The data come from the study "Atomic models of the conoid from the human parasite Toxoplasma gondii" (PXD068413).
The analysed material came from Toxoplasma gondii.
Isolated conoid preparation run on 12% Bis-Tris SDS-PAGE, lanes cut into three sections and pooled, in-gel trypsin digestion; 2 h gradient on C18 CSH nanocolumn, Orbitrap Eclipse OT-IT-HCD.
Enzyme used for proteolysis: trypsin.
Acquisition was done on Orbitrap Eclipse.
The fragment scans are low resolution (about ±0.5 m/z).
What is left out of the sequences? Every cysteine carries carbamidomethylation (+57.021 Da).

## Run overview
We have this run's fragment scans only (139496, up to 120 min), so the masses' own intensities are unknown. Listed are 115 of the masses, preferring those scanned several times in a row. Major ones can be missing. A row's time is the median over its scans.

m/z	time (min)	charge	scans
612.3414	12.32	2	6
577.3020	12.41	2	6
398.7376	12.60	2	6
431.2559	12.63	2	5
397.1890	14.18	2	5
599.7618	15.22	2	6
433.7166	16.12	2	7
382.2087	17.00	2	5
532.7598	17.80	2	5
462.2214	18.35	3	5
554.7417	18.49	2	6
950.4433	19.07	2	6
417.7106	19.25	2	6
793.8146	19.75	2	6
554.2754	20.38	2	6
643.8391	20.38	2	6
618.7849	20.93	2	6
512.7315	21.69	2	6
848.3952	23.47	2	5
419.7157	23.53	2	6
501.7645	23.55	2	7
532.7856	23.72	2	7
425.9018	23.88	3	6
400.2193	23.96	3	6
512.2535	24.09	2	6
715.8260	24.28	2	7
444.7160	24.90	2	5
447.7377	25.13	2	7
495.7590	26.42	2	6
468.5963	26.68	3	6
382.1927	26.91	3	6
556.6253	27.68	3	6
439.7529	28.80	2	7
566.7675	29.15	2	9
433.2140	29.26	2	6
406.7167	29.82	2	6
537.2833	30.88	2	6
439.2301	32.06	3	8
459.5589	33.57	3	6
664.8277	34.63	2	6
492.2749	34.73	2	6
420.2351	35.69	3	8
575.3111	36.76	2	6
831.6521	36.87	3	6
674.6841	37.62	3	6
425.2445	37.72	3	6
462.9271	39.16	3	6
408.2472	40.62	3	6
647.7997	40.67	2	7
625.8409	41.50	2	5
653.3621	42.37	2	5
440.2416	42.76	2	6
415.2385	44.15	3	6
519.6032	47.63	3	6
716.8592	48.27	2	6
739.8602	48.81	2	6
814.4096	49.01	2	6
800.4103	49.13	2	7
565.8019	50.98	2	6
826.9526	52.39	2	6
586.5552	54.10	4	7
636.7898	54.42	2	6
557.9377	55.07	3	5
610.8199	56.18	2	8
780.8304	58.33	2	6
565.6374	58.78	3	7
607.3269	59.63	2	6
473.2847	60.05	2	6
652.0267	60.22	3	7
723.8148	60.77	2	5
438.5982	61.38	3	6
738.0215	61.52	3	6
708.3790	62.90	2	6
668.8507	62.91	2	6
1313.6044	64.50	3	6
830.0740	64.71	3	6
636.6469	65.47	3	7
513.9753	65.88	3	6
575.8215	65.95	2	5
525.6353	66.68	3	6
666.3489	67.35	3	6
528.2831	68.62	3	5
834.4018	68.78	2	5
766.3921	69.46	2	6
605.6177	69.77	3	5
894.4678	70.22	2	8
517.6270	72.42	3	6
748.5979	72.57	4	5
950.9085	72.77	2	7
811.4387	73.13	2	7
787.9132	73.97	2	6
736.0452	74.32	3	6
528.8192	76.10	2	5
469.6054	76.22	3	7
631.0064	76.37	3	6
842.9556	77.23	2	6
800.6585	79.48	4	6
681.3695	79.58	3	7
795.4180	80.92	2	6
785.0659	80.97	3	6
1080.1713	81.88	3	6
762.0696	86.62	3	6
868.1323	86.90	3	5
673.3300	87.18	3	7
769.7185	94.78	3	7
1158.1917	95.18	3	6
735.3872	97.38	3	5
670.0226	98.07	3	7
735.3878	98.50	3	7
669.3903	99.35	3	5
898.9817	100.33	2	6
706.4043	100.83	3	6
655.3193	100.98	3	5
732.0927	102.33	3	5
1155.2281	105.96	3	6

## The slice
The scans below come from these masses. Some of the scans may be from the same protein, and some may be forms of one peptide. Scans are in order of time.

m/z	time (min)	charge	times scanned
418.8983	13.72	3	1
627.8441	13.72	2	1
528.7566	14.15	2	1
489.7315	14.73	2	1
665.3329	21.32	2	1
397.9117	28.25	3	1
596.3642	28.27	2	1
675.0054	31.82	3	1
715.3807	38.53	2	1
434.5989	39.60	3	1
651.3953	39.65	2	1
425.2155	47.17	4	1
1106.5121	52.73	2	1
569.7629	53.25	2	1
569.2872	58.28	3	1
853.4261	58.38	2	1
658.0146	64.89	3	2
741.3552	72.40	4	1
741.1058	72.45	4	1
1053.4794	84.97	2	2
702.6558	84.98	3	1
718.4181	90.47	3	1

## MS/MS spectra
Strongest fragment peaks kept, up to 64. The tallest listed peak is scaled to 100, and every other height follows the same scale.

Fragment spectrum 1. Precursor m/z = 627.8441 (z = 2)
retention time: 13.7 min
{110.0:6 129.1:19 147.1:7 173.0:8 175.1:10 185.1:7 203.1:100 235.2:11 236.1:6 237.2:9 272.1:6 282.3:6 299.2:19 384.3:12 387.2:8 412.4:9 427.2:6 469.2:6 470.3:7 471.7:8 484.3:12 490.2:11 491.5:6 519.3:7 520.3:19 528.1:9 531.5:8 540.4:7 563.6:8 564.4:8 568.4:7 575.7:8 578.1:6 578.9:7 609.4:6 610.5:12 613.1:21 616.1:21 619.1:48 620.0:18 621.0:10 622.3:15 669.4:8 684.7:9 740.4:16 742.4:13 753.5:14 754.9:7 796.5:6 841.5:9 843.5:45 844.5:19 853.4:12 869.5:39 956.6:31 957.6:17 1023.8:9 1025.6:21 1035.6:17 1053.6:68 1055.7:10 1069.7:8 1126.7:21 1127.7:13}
Matched peaks: y1 +R = 175.1, y4 +HAT = 484.3, y5 +E = 613.1, y6 +E = 742.4, y7 +T = 843.5, y8 +I = 956.6, y9 +I = 1069.7, y10 +G = 1126.7, b3 +KGI = 299.2, b4 +I = 412.4, b3-17 = 282.3, b7-18 = 753.5, a4 = 384.3, parent-18^2+ = 619.1, H immonium = 110.0, y7 isotope = 844.5, y8 isotope = 957.6, y10 isotope = 1127.7
Putative peptide: KGIITEEHATR 99%
Protein: Uncharacterized protein (TGRH88_042670, A0A7J6K1T3)

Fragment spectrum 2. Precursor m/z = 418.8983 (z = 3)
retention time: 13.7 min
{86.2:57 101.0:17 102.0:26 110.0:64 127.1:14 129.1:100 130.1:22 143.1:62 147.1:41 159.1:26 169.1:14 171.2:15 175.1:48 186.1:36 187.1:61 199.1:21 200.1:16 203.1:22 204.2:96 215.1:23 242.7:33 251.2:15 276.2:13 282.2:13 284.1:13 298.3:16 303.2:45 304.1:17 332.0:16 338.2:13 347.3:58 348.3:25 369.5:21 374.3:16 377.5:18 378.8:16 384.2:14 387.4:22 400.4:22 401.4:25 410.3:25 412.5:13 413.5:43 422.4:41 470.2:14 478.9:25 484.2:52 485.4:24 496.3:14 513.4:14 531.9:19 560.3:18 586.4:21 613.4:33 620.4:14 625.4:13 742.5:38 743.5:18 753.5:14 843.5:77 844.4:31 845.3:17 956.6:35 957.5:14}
Same neutral mass as scan 1, at another charge and at about the same time. Recurring here: scan 1's y1, y4, y5, y6, y7 and y8.
Matched peaks: y1 +R = 175.1, y2 +T = 276.2, y3 +A = 347.3, y4 +H = 484.2, y4^2+ = 242.7, y5 +E = 613.4, y6 +E = 742.5, y7 +T = 843.5, y7^2+ = 422.4, y8 +I = 956.6, y8^2+ = 478.9, b2 +KG = 186.1, b5 +IIT = 513.4, b7-18 = 753.5, b7-18^2+ = 377.5, b10-18^2+ = 531.9, b3-17 or y7^3+ = 282.2, L/I immonium = 86.2, H immonium = 110.0, y6 isotope = 743.5, y7 isotope = 844.4, y8 isotope = 957.5
Putative peptide: KGIITEEHATR 99%
Protein: Uncharacterized protein (TGRH88_042670, A0A7J6K1T3)

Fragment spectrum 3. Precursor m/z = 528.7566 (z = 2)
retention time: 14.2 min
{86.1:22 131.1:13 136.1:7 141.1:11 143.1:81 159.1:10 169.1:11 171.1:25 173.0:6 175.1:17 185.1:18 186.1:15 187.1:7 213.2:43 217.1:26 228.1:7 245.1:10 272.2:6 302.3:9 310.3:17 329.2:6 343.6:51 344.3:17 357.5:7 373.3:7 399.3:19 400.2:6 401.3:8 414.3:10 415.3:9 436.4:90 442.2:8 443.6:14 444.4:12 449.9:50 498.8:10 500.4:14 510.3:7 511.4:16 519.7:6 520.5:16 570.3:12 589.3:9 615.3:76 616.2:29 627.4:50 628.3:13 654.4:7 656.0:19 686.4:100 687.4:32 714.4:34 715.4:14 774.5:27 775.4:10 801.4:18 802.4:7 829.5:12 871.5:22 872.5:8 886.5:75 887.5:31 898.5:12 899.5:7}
Matched peaks: y1 +R = 175.1, y3 +SH = 399.3, y5 +SE = 615.3, y6 +V = 714.4, y7 +D = 829.5, y8 +G = 886.5, y9^2+ +L = 500.4, b2 +GL = 171.1, b3 +G = 228.1, b5 +DV = 442.2, y4-18 = 510.3, a2 = 143.1, a5 = 414.3, L/I immonium = 86.1, y3 isotope = 400.2, y5 isotope = 616.2, y6 isotope = 715.4, y8 isotope = 887.5
Putative peptide: GLGDVSESHR 99%
Protein: Uncharacterized protein (TGRH88_042670, A0A7J6K1T3)

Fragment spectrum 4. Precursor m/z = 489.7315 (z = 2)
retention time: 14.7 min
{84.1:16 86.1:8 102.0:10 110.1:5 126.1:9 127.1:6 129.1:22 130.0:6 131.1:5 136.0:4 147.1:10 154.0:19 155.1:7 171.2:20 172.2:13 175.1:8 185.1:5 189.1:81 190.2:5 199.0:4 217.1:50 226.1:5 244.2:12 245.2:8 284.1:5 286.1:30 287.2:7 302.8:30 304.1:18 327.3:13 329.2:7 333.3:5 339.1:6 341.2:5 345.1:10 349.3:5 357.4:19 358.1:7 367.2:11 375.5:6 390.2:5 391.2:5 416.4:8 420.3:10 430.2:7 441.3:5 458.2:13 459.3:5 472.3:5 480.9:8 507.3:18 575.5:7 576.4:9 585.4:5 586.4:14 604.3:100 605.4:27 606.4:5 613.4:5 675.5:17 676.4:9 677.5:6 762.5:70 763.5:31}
Matched peaks: y1 +K = 147.1, y3 +CL = 420.3, y4 +S = 507.3, y5 +P = 604.3, y5^2+ = 302.8, y6 +A = 675.5, y7 +S = 762.5, b2 +SE = 217.1, b3 +S = 304.1, b5 +AP = 472.3, y1-18 = 129.1, y5-18 = 586.4, b2-18 = 199.0, b3-18 = 286.1, a2 = 189.1, parent-18^2+ = 480.9, L/I immonium = 86.1, y5 isotope = 605.4, y6 isotope = 676.4, y7 isotope = 763.5
Putative peptide: SESAPSCLK 99%
Protein: Uncharacterized protein (TGRH88_042670, A0A7J6K1T3)

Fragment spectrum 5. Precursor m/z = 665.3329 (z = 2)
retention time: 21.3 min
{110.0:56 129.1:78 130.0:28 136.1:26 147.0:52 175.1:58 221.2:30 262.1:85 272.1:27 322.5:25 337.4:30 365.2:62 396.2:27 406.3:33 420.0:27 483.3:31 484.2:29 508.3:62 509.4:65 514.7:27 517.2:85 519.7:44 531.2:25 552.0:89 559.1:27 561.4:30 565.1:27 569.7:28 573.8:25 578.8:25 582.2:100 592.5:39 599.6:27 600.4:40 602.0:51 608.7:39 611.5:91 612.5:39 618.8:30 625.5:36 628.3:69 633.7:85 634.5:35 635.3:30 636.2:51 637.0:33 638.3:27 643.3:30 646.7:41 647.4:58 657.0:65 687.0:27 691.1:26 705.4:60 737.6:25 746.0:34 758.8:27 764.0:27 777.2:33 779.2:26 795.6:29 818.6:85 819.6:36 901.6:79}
Matched peaks: y1 +R = 175.1, y2 +S = 262.1, y7 = 705.4, y8 +L = 818.6, y9^2+ +M(ox) = 483.3, y10^2+ +H = 552.0, b2 +GA = 129.1, b4 +VH = 365.2, b6 +M(ox)L = 625.5, b8 +LG = 795.6, y6 or y11-18^2+ = 592.5, H immonium = 110.0, y8 isotope = 819.6
Putative peptide: GAVHM(ox)LLGGTDSR 99%
Protein: non-specific serine/threonine protein kinase (TGME49_253440, S8FAN7)

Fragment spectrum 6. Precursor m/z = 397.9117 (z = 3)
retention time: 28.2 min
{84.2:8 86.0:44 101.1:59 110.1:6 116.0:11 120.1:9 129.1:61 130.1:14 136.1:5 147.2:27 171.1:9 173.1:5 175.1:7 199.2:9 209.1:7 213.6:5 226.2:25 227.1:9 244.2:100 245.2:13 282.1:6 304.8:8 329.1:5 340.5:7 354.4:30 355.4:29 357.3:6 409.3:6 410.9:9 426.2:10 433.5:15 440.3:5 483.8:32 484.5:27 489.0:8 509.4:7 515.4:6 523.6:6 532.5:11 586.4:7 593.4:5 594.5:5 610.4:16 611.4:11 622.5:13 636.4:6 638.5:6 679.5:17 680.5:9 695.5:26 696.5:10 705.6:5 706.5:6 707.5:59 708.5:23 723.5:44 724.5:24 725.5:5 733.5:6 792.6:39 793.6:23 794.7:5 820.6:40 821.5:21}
Matched peaks: y1 +K = 147.2, y2 +P = 244.2, y3 +L = 357.3, y6 +PLA = 638.5, y8^2+ +AR = 433.5, y9^2+ +T = 483.8, y10^2+ +P = 532.5, b2 +GA = 129.1, a2 = 101.1, b3 or y2-18 = 226.2, L/I immonium = 86.0
Putative peptide: GAPTARPLALPK 99%
Protein: Uncharacterized protein (TGRH88_042670, A0A7J6K1T3)

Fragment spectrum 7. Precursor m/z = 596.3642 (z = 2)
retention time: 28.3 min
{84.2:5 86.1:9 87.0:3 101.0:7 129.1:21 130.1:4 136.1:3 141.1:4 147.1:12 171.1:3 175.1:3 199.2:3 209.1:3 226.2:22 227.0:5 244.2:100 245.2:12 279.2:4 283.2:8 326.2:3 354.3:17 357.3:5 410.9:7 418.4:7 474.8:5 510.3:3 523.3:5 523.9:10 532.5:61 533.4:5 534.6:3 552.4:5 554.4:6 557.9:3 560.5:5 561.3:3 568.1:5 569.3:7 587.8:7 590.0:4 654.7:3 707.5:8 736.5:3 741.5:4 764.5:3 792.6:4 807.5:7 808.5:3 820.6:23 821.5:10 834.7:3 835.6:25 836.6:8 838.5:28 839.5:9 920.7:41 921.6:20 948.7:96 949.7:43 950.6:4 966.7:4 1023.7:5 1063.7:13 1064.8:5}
The same neutral mass as scan 6, in a different charge state and at about the same time. Shared peaks include that scan's b2, y1, y2, y3 and y10^2+.
Matched peaks: y1 +K = 147.1, y2 +P = 244.2, y3 +L = 357.3, y9 = 966.7, y10 +P = 1063.7, y10^2+ = 532.5, y11^2+ +A = 568.1, b2 +GA = 129.1, b3 +P = 226.2, b6 +TAR = 554.4, b8 +PL = 764.5, b9 +A = 835.6, b10 +L = 948.7, a2 = 101.0, a9 = 807.5, a10 = 920.7, L/I immonium = 86.1, b9 isotope = 836.6, b10 isotope = 949.7, y10 isotope = 1064.8
Putative peptide: GAPTARPLALPK 99%
Protein: Uncharacterized protein (TGRH88_042670, A0A7J6K1T3)

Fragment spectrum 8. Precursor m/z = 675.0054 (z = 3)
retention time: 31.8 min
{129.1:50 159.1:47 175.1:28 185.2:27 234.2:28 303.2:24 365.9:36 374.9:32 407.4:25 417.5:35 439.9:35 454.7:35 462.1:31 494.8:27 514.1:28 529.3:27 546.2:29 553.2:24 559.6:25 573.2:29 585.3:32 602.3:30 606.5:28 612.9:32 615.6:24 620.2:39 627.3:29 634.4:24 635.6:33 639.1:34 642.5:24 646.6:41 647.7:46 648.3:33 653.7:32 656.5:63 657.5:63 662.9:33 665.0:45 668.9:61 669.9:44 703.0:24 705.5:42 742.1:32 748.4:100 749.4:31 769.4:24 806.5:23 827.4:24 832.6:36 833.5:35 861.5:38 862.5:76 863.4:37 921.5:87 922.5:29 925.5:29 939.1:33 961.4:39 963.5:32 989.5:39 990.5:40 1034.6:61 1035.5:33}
Matched peaks: y2 +SK = 234.2, y5 +DKE = 606.5, y6 +V = 705.5, y7 +T = 806.5, y8 +D = 921.5, y9 +L = 1034.6, b6 = 748.4, b6^2+ = 374.9, b7 +L = 861.5, b8 +Q = 989.5, b16^2+ = 939.1, y12-18^2+ = 703.0, b6 isotope = 749.4, y8 isotope = 922.5, y9 isotope = 1035.5
Putative peptide: LRDESM(ox)LQLDTVDKESK 99%
Protein: Uncharacterized protein (TGRH88_042670, A0A7J6K1T3)

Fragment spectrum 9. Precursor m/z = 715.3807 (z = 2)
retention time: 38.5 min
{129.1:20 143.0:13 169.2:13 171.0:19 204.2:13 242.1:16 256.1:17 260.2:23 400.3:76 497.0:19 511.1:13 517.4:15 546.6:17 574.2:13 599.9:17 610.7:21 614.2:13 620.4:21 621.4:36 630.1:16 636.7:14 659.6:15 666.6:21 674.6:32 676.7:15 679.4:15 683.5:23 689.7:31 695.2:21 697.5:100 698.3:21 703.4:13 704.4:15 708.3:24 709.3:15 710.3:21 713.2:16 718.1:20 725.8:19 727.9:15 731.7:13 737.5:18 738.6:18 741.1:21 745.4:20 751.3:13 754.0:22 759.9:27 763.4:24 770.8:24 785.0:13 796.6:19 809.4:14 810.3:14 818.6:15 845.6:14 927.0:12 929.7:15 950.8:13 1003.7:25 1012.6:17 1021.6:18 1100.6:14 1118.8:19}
Matched peaks: y2 +GK = 204.2, y4 +PV = 400.3, y7 +PTV = 697.5, y8 +V = 796.6, y10 +SE = 1012.6, y13^2+ +AAS = 621.4, b3 +TSA = 260.2, y1-18 = 129.1, y7-18 = 679.4, b2-18 = 171.0, b3-18 = 242.1, y7 isotope = 698.3
Putative peptide: TSAASSEVPTVPVGK 99%
Protein: Uncharacterized protein (TGRH88_042670, A0A7J6K1T3)

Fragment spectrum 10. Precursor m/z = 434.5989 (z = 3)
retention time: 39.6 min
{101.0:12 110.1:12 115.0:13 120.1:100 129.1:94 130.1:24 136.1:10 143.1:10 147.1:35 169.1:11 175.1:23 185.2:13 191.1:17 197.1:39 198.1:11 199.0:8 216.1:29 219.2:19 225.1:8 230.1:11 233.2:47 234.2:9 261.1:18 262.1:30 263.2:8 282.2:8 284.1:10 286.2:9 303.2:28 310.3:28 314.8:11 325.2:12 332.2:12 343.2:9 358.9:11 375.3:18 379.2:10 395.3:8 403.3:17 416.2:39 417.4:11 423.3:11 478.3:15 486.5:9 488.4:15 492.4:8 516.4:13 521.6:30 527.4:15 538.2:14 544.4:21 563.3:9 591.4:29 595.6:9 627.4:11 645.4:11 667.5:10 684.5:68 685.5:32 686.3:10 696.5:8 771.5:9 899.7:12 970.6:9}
Matched peaks: y1 +K = 147.1, y2 +D = 262.1, y3 +I = 375.3, y4 +I = 488.4, y6 +PV = 684.5, y9 +ASK = 970.6, y10^2+ +A = 521.6, b2 +IF = 261.1, b3 +A = 332.2, b4 +A = 403.3, y1-18 = 129.1, y6-17 = 667.5, a2 = 233.2, F immonium = 120.1, y6 isotope = 685.5
Putative peptide: IFAASKPVIIDK 99%
Protein: Uncharacterized protein (TGRH88_042670, A0A7J6K1T3)

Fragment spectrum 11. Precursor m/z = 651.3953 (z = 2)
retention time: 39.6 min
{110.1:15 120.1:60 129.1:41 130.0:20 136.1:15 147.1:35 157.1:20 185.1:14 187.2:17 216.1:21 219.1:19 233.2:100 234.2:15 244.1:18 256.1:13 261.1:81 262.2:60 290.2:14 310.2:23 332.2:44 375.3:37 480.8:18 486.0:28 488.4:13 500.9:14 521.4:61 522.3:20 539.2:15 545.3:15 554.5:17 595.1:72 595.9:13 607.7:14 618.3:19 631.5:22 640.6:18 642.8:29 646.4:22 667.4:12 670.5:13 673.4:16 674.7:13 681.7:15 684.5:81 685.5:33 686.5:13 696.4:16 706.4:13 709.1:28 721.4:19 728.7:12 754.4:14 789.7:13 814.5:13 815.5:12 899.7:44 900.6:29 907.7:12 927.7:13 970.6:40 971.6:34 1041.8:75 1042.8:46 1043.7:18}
Same neutral mass as scan 10, at another charge and at about the same time. Recurring here: that scan's b3, y1, y2, y3, y4, y6, y9 and y10^2+.
Matched peaks: y1 +K = 147.1, y2 +D = 262.2, y3 +I = 375.3, y4 +I = 488.4, y6 +PV = 684.5, y8 +SK = 899.7, y9 +A = 970.6, y9^2+ = 486.0, y10 +A = 1041.8, y10^2+ = 521.4, y11^2+ +F = 595.1, b2 +IF = 261.1, b3 +A = 332.2, b6 +ASK = 618.3, b8 +PV = 814.5, b9 +I = 927.7, y1-18 = 129.1, y6-17 = 667.4, a2 = 233.2, F immonium = 120.1, y6 isotope = 685.5, y8 isotope = 900.6, y10 isotope = 1042.8
Putative peptide: IFAASKPVIIDK 99%
Protein: Uncharacterized protein (TGRH88_042670, A0A7J6K1T3)

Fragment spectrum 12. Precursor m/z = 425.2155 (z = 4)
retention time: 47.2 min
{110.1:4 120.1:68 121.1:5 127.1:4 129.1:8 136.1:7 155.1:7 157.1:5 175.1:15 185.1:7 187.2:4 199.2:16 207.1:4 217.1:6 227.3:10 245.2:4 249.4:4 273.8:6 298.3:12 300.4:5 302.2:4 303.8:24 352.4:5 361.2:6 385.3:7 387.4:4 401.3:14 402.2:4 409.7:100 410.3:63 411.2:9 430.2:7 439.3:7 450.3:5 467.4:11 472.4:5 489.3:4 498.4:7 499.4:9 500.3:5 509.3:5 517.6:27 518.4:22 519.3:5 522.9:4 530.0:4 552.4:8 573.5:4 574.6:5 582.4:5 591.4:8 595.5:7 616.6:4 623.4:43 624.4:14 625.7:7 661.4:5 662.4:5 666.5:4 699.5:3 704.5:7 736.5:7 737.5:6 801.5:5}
Matched peaks: y1 +R = 175.1, y3 +FQ = 450.3, y4^2+ +R = 303.8, y6^2+ +PD = 409.7, y7^2+ +D = 467.4, y8^2+ +T = 517.6, y9^2+ +F = 591.4, b4 = 430.2, F immonium = 120.1
Putative peptide: KGPFSFTDPDRFQR 98%
Protein: Uncharacterized protein (TGRH88_042670, A0A7J6K1T3)

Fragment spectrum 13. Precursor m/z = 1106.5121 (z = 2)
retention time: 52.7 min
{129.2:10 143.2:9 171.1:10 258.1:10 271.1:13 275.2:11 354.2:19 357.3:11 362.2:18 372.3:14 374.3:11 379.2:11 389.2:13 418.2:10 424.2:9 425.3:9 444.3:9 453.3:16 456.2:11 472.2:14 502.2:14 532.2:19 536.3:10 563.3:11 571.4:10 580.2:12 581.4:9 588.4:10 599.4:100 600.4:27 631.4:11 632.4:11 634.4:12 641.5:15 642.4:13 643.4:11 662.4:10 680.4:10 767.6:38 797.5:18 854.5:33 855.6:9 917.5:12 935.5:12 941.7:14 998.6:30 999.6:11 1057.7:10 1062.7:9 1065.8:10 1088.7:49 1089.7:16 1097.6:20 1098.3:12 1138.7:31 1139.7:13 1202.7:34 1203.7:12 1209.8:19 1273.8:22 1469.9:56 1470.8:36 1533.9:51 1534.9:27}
Matched peaks: y3 +QVK = 374.3, y5 +GA = 502.2, y6 +P = 599.4, y8 +PT = 797.5, y9 +G = 854.5, y10 +S = 941.7, y11 +G = 998.6, y13 +GM(ox) = 1202.7, y14 +A = 1273.8, y16 +PY = 1533.9, y16^2+ = 767.6, b2 +AV = 171.1, b3 +S = 258.1, b4 +N = 372.3, b5 +C = 532.2, y1-18 = 129.2, y3-17 = 357.3, b4-18 = 354.2, b6-17 = 662.4, a2 = 143.2, parent-18^2+ = 1097.6, y6 isotope = 600.4, y9 isotope = 855.6, y11 isotope = 999.6, y13 isotope = 1203.7, y16 isotope = 1534.9
Putative peptide: AVSNCFPYAGM(ox)GSGPTPGAQVK 99%
Protein: non-specific serine/threonine protein kinase (TGME49_253440, S8FAN7)

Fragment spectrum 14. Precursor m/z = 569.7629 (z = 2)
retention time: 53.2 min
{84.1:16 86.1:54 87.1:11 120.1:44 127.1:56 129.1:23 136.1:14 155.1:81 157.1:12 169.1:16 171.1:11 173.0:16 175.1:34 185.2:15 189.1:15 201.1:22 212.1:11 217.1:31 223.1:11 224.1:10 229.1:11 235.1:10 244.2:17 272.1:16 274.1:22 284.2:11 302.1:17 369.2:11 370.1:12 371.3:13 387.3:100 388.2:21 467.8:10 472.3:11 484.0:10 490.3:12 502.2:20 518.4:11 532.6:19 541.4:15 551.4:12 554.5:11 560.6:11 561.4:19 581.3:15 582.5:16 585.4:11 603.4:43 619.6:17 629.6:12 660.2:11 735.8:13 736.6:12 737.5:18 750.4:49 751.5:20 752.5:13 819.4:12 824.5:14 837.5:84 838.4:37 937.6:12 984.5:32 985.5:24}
Matched peaks: y1 +R = 175.1, y3 +PD = 387.3, y4 +D = 502.2, y5 +T = 603.4, y6 +F = 750.4, y7 +S = 837.5, y8 +F = 984.5, y9^2+ +P = 541.4, b2 +GP = 155.1, b3 +F = 302.1, y1-18 = 157.1, y7-18 = 819.4, b3-18 = 284.2, b4-18 = 371.3, a2 = 127.1, F immonium = 120.1, y3 isotope = 388.2, y6 isotope = 751.5, y7 isotope = 838.4, y8 isotope = 985.5
Putative peptide: GPFSFTDPDR 99%
Protein: Uncharacterized protein (TGRH88_042670, A0A7J6K1T3)

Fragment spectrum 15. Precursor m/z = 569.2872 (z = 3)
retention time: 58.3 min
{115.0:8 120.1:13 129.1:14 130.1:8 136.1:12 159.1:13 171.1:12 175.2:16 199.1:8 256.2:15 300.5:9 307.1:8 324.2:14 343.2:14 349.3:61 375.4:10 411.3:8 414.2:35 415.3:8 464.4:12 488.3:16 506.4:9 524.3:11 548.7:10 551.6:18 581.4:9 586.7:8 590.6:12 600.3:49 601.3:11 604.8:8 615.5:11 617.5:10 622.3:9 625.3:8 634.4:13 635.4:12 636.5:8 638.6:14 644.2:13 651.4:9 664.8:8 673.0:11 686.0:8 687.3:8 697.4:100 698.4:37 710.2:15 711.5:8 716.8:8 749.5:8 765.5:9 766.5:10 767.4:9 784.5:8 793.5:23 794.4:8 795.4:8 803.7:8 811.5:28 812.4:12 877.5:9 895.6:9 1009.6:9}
Matched peaks: y1 +R = 175.2, y3 +PA = 343.2, y4 +A = 414.2, y5 +W = 600.3, y6 +P = 697.4, y6^2+ = 349.3, y8 +PT = 895.6, b2 +WH = 324.2, b3 +S = 411.3, b4 +L = 524.3, b5 +G = 581.4, b7 +ET = 811.5, b9 +PT = 1009.6, b14^2+ = 766.5, y8-18 = 877.5, b2-17 = 307.1, W immonium = 159.1, y4 isotope = 415.3, y5 isotope = 601.3, y6 isotope = 698.4, b7 isotope = 812.4
Putative peptide: WHSLGETPTPWAPAR 99%
Protein: Uncharacterized protein (TGRH88_042670, A0A7J6K1T3)

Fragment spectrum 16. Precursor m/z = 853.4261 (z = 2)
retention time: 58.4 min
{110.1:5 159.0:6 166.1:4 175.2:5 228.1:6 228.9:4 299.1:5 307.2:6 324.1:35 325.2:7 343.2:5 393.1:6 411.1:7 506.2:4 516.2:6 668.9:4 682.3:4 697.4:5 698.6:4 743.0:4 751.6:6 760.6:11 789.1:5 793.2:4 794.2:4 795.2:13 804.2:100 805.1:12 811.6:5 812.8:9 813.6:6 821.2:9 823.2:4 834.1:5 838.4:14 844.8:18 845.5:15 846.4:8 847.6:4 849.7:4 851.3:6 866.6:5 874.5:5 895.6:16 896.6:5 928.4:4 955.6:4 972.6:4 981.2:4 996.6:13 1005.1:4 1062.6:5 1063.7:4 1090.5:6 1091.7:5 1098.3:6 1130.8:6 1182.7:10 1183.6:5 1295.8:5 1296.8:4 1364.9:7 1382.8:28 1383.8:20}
Same neutral mass as scan 15, at another charge and at about the same time. The peaks in common include that scan's b2, b3, y1, y3, y6 and y8.
Matched peaks: y1 +R = 175.2, y3 +PA = 343.2, y6 +PWA = 697.4, y8 +PT = 895.6, y9 +T = 996.6, y11 +GE = 1182.7, y12 +L = 1295.8, y13 +S = 1382.8, y14^2+ +H = 760.6, b2 +WH = 324.1, b3 +S = 411.1, b4-18 = 506.2, parent-18^2+ = 844.8, H immonium = 110.1, y8 isotope = 896.6, y11 isotope = 1183.6, y12 isotope = 1296.8, y13 isotope = 1383.8
Putative peptide: WHSLGETPTPWAPAR 99%
Protein: Uncharacterized protein (TGRH88_042670, A0A7J6K1T3)

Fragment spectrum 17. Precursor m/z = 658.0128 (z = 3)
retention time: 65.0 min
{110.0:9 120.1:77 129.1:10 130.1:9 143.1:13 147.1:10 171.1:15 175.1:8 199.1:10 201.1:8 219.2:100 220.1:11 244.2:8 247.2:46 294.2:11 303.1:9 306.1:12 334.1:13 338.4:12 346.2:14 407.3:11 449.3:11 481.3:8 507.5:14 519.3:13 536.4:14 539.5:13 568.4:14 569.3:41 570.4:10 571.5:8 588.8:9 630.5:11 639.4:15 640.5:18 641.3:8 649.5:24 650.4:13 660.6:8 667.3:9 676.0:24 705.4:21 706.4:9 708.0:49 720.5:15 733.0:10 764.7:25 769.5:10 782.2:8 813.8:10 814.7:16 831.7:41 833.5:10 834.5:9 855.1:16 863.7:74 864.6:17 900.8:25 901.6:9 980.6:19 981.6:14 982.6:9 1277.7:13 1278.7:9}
Matched peaks: y1 +K = 147.1, y2 +M(ox) = 294.2, y3 +L = 407.3, y4 +E = 536.4, y5 +L = 649.5, y6 +A = 720.5, y11 = 1277.7, y11^2+ = 639.4, y12^2+ +H = 708.0, y13^2+ +I = 764.7, y15^2+ +VV = 863.7, b2 +FV = 247.2, b3 +V = 346.2, y4-17 = 519.3, y11-18^2+ = 630.5, a2 = 219.2, F immonium = 120.1, y5 isotope = 650.4, y11 isotope = 1278.7
Putative peptide: FVVVIHNEGEQALELM(ox)K 99%
Protein: Uncharacterized protein (TGRH88_042670, A0A7J6K1T3)

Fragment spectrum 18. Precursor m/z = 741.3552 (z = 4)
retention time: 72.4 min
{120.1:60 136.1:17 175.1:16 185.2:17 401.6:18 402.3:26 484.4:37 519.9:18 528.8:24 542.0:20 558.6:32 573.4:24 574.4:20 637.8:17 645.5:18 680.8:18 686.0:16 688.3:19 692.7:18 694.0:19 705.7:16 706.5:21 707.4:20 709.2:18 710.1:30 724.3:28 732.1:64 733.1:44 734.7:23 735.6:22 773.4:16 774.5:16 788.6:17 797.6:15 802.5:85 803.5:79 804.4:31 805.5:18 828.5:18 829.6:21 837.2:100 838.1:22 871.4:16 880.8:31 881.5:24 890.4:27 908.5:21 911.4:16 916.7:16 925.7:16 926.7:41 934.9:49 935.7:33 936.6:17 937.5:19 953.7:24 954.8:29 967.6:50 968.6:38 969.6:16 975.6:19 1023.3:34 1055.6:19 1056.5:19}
Matched peaks: y1 +R = 175.1, y7 = 773.4, y9 +PP = 967.6, y9^2+ = 484.4, y12^2+ +AVH = 637.8, y14^2+ +ST = 732.1, y15^2+ +I = 788.6, y16^2+ +P = 837.2, y16^3+ = 558.6, y17^2+ +S = 880.8, b7 = 724.3, b9 +PS = 908.5, b10 +F = 1055.6, b12^2+ +FS = 645.5, b13^2+ +P = 694.0, b9-18 = 890.4, F immonium = 120.1, y9 isotope = 968.6
Putative peptide: GGIHDEDPSFFSPISTAVHPPVGGCQPR selected as M+1 99%
Protein: non-specific serine/threonine protein kinase (TGME49_253440, S8FAN7)

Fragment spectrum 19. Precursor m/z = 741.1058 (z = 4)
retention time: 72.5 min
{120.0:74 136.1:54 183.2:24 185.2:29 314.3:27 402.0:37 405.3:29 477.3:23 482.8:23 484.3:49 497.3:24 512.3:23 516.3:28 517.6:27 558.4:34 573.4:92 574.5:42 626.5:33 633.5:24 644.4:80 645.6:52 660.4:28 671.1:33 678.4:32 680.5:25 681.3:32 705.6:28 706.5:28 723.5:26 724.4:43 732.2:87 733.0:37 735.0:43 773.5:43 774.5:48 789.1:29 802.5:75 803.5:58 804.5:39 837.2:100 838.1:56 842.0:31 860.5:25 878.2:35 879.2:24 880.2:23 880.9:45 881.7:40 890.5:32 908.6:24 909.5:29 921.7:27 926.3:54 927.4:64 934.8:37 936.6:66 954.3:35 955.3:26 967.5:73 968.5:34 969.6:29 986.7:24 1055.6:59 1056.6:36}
Matched peaks: y7 = 773.5, y9 +PP = 967.5, y14^2+ = 732.2, y16^2+ +PI = 837.2, y17^2+ +S = 880.9, y18^2+ +F = 954.3, b4^2+ = 183.2, b7 +DED = 724.4, b9 +PS = 908.6, b10 +F = 1055.6, b7-18 = 706.5, F immonium = 120.0, y9 isotope = 968.5, b10 isotope = 1056.6
Putative peptide: GGIHDEDPSFFSPISTAVHPPVGGCQPR 90%
Protein: non-specific serine/threonine protein kinase (TGME49_253440, S8FAN7)

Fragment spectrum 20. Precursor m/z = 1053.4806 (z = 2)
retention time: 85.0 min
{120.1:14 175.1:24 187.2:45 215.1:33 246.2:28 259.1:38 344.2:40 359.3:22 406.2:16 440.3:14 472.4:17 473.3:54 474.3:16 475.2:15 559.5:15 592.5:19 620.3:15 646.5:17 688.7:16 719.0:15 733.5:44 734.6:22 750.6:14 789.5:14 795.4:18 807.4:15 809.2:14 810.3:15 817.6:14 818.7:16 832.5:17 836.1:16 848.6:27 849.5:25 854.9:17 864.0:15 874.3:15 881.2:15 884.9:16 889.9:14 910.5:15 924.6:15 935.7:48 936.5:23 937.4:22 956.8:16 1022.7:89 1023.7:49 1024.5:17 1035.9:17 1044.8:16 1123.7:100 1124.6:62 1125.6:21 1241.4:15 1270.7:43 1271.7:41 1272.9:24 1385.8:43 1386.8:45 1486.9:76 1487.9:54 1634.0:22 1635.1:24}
Matched peaks: y1 +R = 175.1, y2 +A = 246.2, y3 +L = 359.3, y4 +L = 472.4, y5 +S = 559.5, y6 +S = 646.5, y7 +S = 733.5, y8 +D = 848.6, y9 +S = 935.7, y10 +S = 1022.7, y11 +T = 1123.7, y12 +F = 1270.7, y13 +D = 1385.8, y14 +T = 1486.9, y15 +F = 1634.0, y15^2+ = 817.6, b2 +DV = 215.1, b3 +E = 344.2, b4 +E = 473.3, b5 +F = 620.3, a2 = 187.2, a5 = 592.5, parent-18^2+ = 1044.8, F immonium = 120.1, b4 isotope = 474.3, y7 isotope = 734.6, y9 isotope = 936.5, y10 isotope = 1023.7, y11 isotope = 1124.6, y12 isotope = 1271.7, y13 isotope = 1386.8, y14 isotope = 1487.9, y15 isotope = 1635.1
Putative peptide: DVEEFTDFTSSDSSSLLAR 99%
Protein: Uncharacterized protein (TGRH88_042670, A0A7J6K1T3)

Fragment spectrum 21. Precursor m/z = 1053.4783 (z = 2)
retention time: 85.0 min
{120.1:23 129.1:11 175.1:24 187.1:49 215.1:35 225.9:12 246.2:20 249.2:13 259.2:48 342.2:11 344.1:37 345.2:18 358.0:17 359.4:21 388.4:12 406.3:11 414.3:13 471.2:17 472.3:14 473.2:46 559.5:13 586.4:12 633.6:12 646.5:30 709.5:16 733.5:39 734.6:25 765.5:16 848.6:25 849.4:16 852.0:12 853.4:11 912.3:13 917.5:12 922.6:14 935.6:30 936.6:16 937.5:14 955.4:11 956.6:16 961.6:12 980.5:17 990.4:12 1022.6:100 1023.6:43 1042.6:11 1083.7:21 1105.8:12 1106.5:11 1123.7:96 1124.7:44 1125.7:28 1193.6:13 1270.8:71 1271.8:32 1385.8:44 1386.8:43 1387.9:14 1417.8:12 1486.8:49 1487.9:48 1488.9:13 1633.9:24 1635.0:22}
The same precursor as scan 20 and at about the same time. Shared peaks include that scan's y8, y9, y10, y11, y12, y13, y14 and y15.
Matched peaks: y1 +R = 175.1, y2 +A = 246.2, y3 +L = 359.4, y5 +SL = 559.5, y6 +S = 646.5, y7 +S = 733.5, y8 +D = 848.6, y9 +S = 935.6, y10 +S = 1022.6, y11 +T = 1123.7, y12 +F = 1270.8, y13 +D = 1385.8, y14 +T = 1486.8, y15 +F = 1633.9, b2 +DV = 215.1, b3 +E = 344.1, b4 +E = 473.2, y9-18 = 917.5, a2 = 187.1, a8 = 955.4, F immonium = 120.1, y8 isotope = 849.4, y9 isotope = 936.6, y10 isotope = 1023.6, y11 isotope = 1124.7, y12 isotope = 1271.8, y13 isotope = 1386.8, y14 isotope = 1487.9, y15 isotope = 1635.0
Putative peptide: DVEEFTDFTSSDSSSLLAR 99%
Protein: Uncharacterized protein (TGRH88_042670, A0A7J6K1T3)

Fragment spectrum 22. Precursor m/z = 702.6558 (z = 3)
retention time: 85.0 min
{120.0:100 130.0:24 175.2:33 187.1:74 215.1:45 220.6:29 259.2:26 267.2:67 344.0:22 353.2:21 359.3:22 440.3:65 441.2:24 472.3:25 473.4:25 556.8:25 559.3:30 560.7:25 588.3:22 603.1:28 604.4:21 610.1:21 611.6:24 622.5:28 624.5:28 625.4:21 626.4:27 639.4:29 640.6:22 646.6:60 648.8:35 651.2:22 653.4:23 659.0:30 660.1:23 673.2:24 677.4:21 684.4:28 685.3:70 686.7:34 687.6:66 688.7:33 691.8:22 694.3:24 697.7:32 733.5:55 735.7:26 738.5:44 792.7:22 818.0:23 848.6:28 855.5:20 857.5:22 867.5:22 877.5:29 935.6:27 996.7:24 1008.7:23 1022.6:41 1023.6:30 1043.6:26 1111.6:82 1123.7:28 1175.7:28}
Same neutral mass as scan 20, in a different charge state and at about the same time. Recurring here: scan 20's y4, y5, y6, y7, y8, y9, y10 and y11.
Matched peaks: y1 +R = 175.2, y3 +LA = 359.3, y4 +L = 472.3, y5 +S = 559.3, y6 +S = 646.6, y7 +S = 733.5, y8 +D = 848.6, y9 +S = 935.6, y10 +S = 1022.6, y11 +T = 1123.7, b2 +DV = 215.1, b3 +E = 344.0, b4 +E = 473.4, b12^2+ = 687.6, a2 = 187.1, F immonium = 120.0, y10 isotope = 1023.6
Putative peptide: DVEEFTDFTSSDSSSLLAR 99%
Protein: Uncharacterized protein (TGRH88_042670, A0A7J6K1T3)

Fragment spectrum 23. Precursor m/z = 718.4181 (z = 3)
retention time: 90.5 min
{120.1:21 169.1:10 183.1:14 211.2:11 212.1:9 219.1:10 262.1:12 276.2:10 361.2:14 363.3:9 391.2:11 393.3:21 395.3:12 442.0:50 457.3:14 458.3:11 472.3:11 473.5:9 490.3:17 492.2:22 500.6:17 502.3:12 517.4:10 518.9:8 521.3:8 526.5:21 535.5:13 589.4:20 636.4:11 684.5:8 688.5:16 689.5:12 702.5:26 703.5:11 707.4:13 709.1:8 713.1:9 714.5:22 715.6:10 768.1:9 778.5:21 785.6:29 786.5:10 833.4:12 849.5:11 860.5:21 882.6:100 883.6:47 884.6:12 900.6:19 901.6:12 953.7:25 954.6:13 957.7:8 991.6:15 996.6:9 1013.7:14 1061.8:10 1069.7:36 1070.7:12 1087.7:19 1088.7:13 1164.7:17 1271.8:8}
Matched peaks: y3 +VFK = 393.3, y6 +PVV = 688.5, y7 +P = 785.6, y8 +P = 882.6, y8^2+ = 442.0, y9 +A = 953.7, b2 +LP = 211.2, b5 +PPP = 502.3, b7 +LS = 702.5, b11 = 1087.7, b13 +LA = 1271.8, b13^2+ = 636.4, y2-18 = 276.2, b7-18 = 684.5, b11-18 = 1069.7, b11-18^2+ = 535.5, y4 or b10-18^2+ = 492.2, F immonium = 120.1, b7 isotope = 703.5, y7 isotope = 786.5, y8 isotope = 883.6, y9 isotope = 954.6, b11-18 isotope = 1070.7, b11 isotope = 1088.7
Putative peptide: LPPPPLSPNSSLAPPPVVVFK 99%
Protein: non-specific serine/threonine protein kinase (TGME49_253440, S8FAN7)

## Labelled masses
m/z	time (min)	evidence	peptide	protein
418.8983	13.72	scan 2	KGIITEEHATR	Uncharacterized protein (A0A7J6K1T3)
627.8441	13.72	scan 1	KGIITEEHATR	Uncharacterized protein (A0A7J6K1T3)
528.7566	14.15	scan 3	GLGDVSESHR	Uncharacterized protein (A0A7J6K1T3)
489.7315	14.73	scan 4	SESAPSCLK	Uncharacterized protein (A0A7J6K1T3)
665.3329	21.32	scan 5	GAVHM(ox)LLGGTDSR	non-specific serine/threonine protein kinase (S8FAN7)
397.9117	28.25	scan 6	GAPTARPLALPK	Uncharacterized protein (A0A7J6K1T3)
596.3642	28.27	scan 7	GAPTARPLALPK	Uncharacterized protein (A0A7J6K1T3)
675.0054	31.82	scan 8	LRDESM(ox)LQLDTVDKESK	Uncharacterized protein (A0A7J6K1T3)
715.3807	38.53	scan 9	TSAASSEVPTVPVGK	Uncharacterized protein (A0A7J6K1T3)
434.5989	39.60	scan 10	IFAASKPVIIDK	Uncharacterized protein (A0A7J6K1T3)
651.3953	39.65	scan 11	IFAASKPVIIDK	Uncharacterized protein (A0A7J6K1T3)
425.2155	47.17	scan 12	KGPFSFTDPDRFQR	Uncharacterized protein (A0A7J6K1T3)
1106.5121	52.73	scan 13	AVSNCFPYAGM(ox)GSGPTPGAQVK	non-specific serine/threonine protein kinase (S8FAN7)
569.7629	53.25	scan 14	GPFSFTDPDR	Uncharacterized protein (A0A7J6K1T3)
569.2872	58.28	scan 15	WHSLGETPTPWAPAR	Uncharacterized protein (A0A7J6K1T3)
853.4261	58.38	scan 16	WHSLGETPTPWAPAR	Uncharacterized protein (A0A7J6K1T3)
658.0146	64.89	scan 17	FVVVIHNEGEQALELM(ox)K	Uncharacterized protein (A0A7J6K1T3)
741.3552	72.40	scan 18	GGIHDEDPSFFSPISTAVHPPVGGCQPR selected as M+1	non-specific serine/threonine protein kinase (S8FAN7)
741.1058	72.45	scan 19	GGIHDEDPSFFSPISTAVHPPVGGCQPR	non-specific serine/threonine protein kinase (S8FAN7)
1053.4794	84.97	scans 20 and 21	DVEEFTDFTSSDSSSLLAR	Uncharacterized protein (A0A7J6K1T3)
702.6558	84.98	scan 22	DVEEFTDFTSSDSSSLLAR	Uncharacterized protein (A0A7J6K1T3)
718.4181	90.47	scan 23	LPPPPLSPNSSLAPPPVVVFK	non-specific serine/threonine protein kinase (S8FAN7)

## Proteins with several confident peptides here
- Scans 1, 2, 3, 4, 6, 7, 8, 9, 10, 11, 12, 14, 15, 16, 17, 20, 21 and 22: 12 peptides of Uncharacterized protein (TGRH88_042670, A0A7J6K1T3). These scans cover residues 1483-1496, 1519-1545, 1551-1569, 1684-1693, 1724-1738, 1785-1793, 1921-1937, 1940-1950 and 1992-2020 of its 2191 residues.
- Scans 5, 13, 18, 19 and 23: 4 peptides of non-specific serine/threonine protein kinase (TGME49_253440, S8FAN7). These scans cover residues 63-90, 407-427, 1539-1551 and 1595-1616 of its 1763 residues.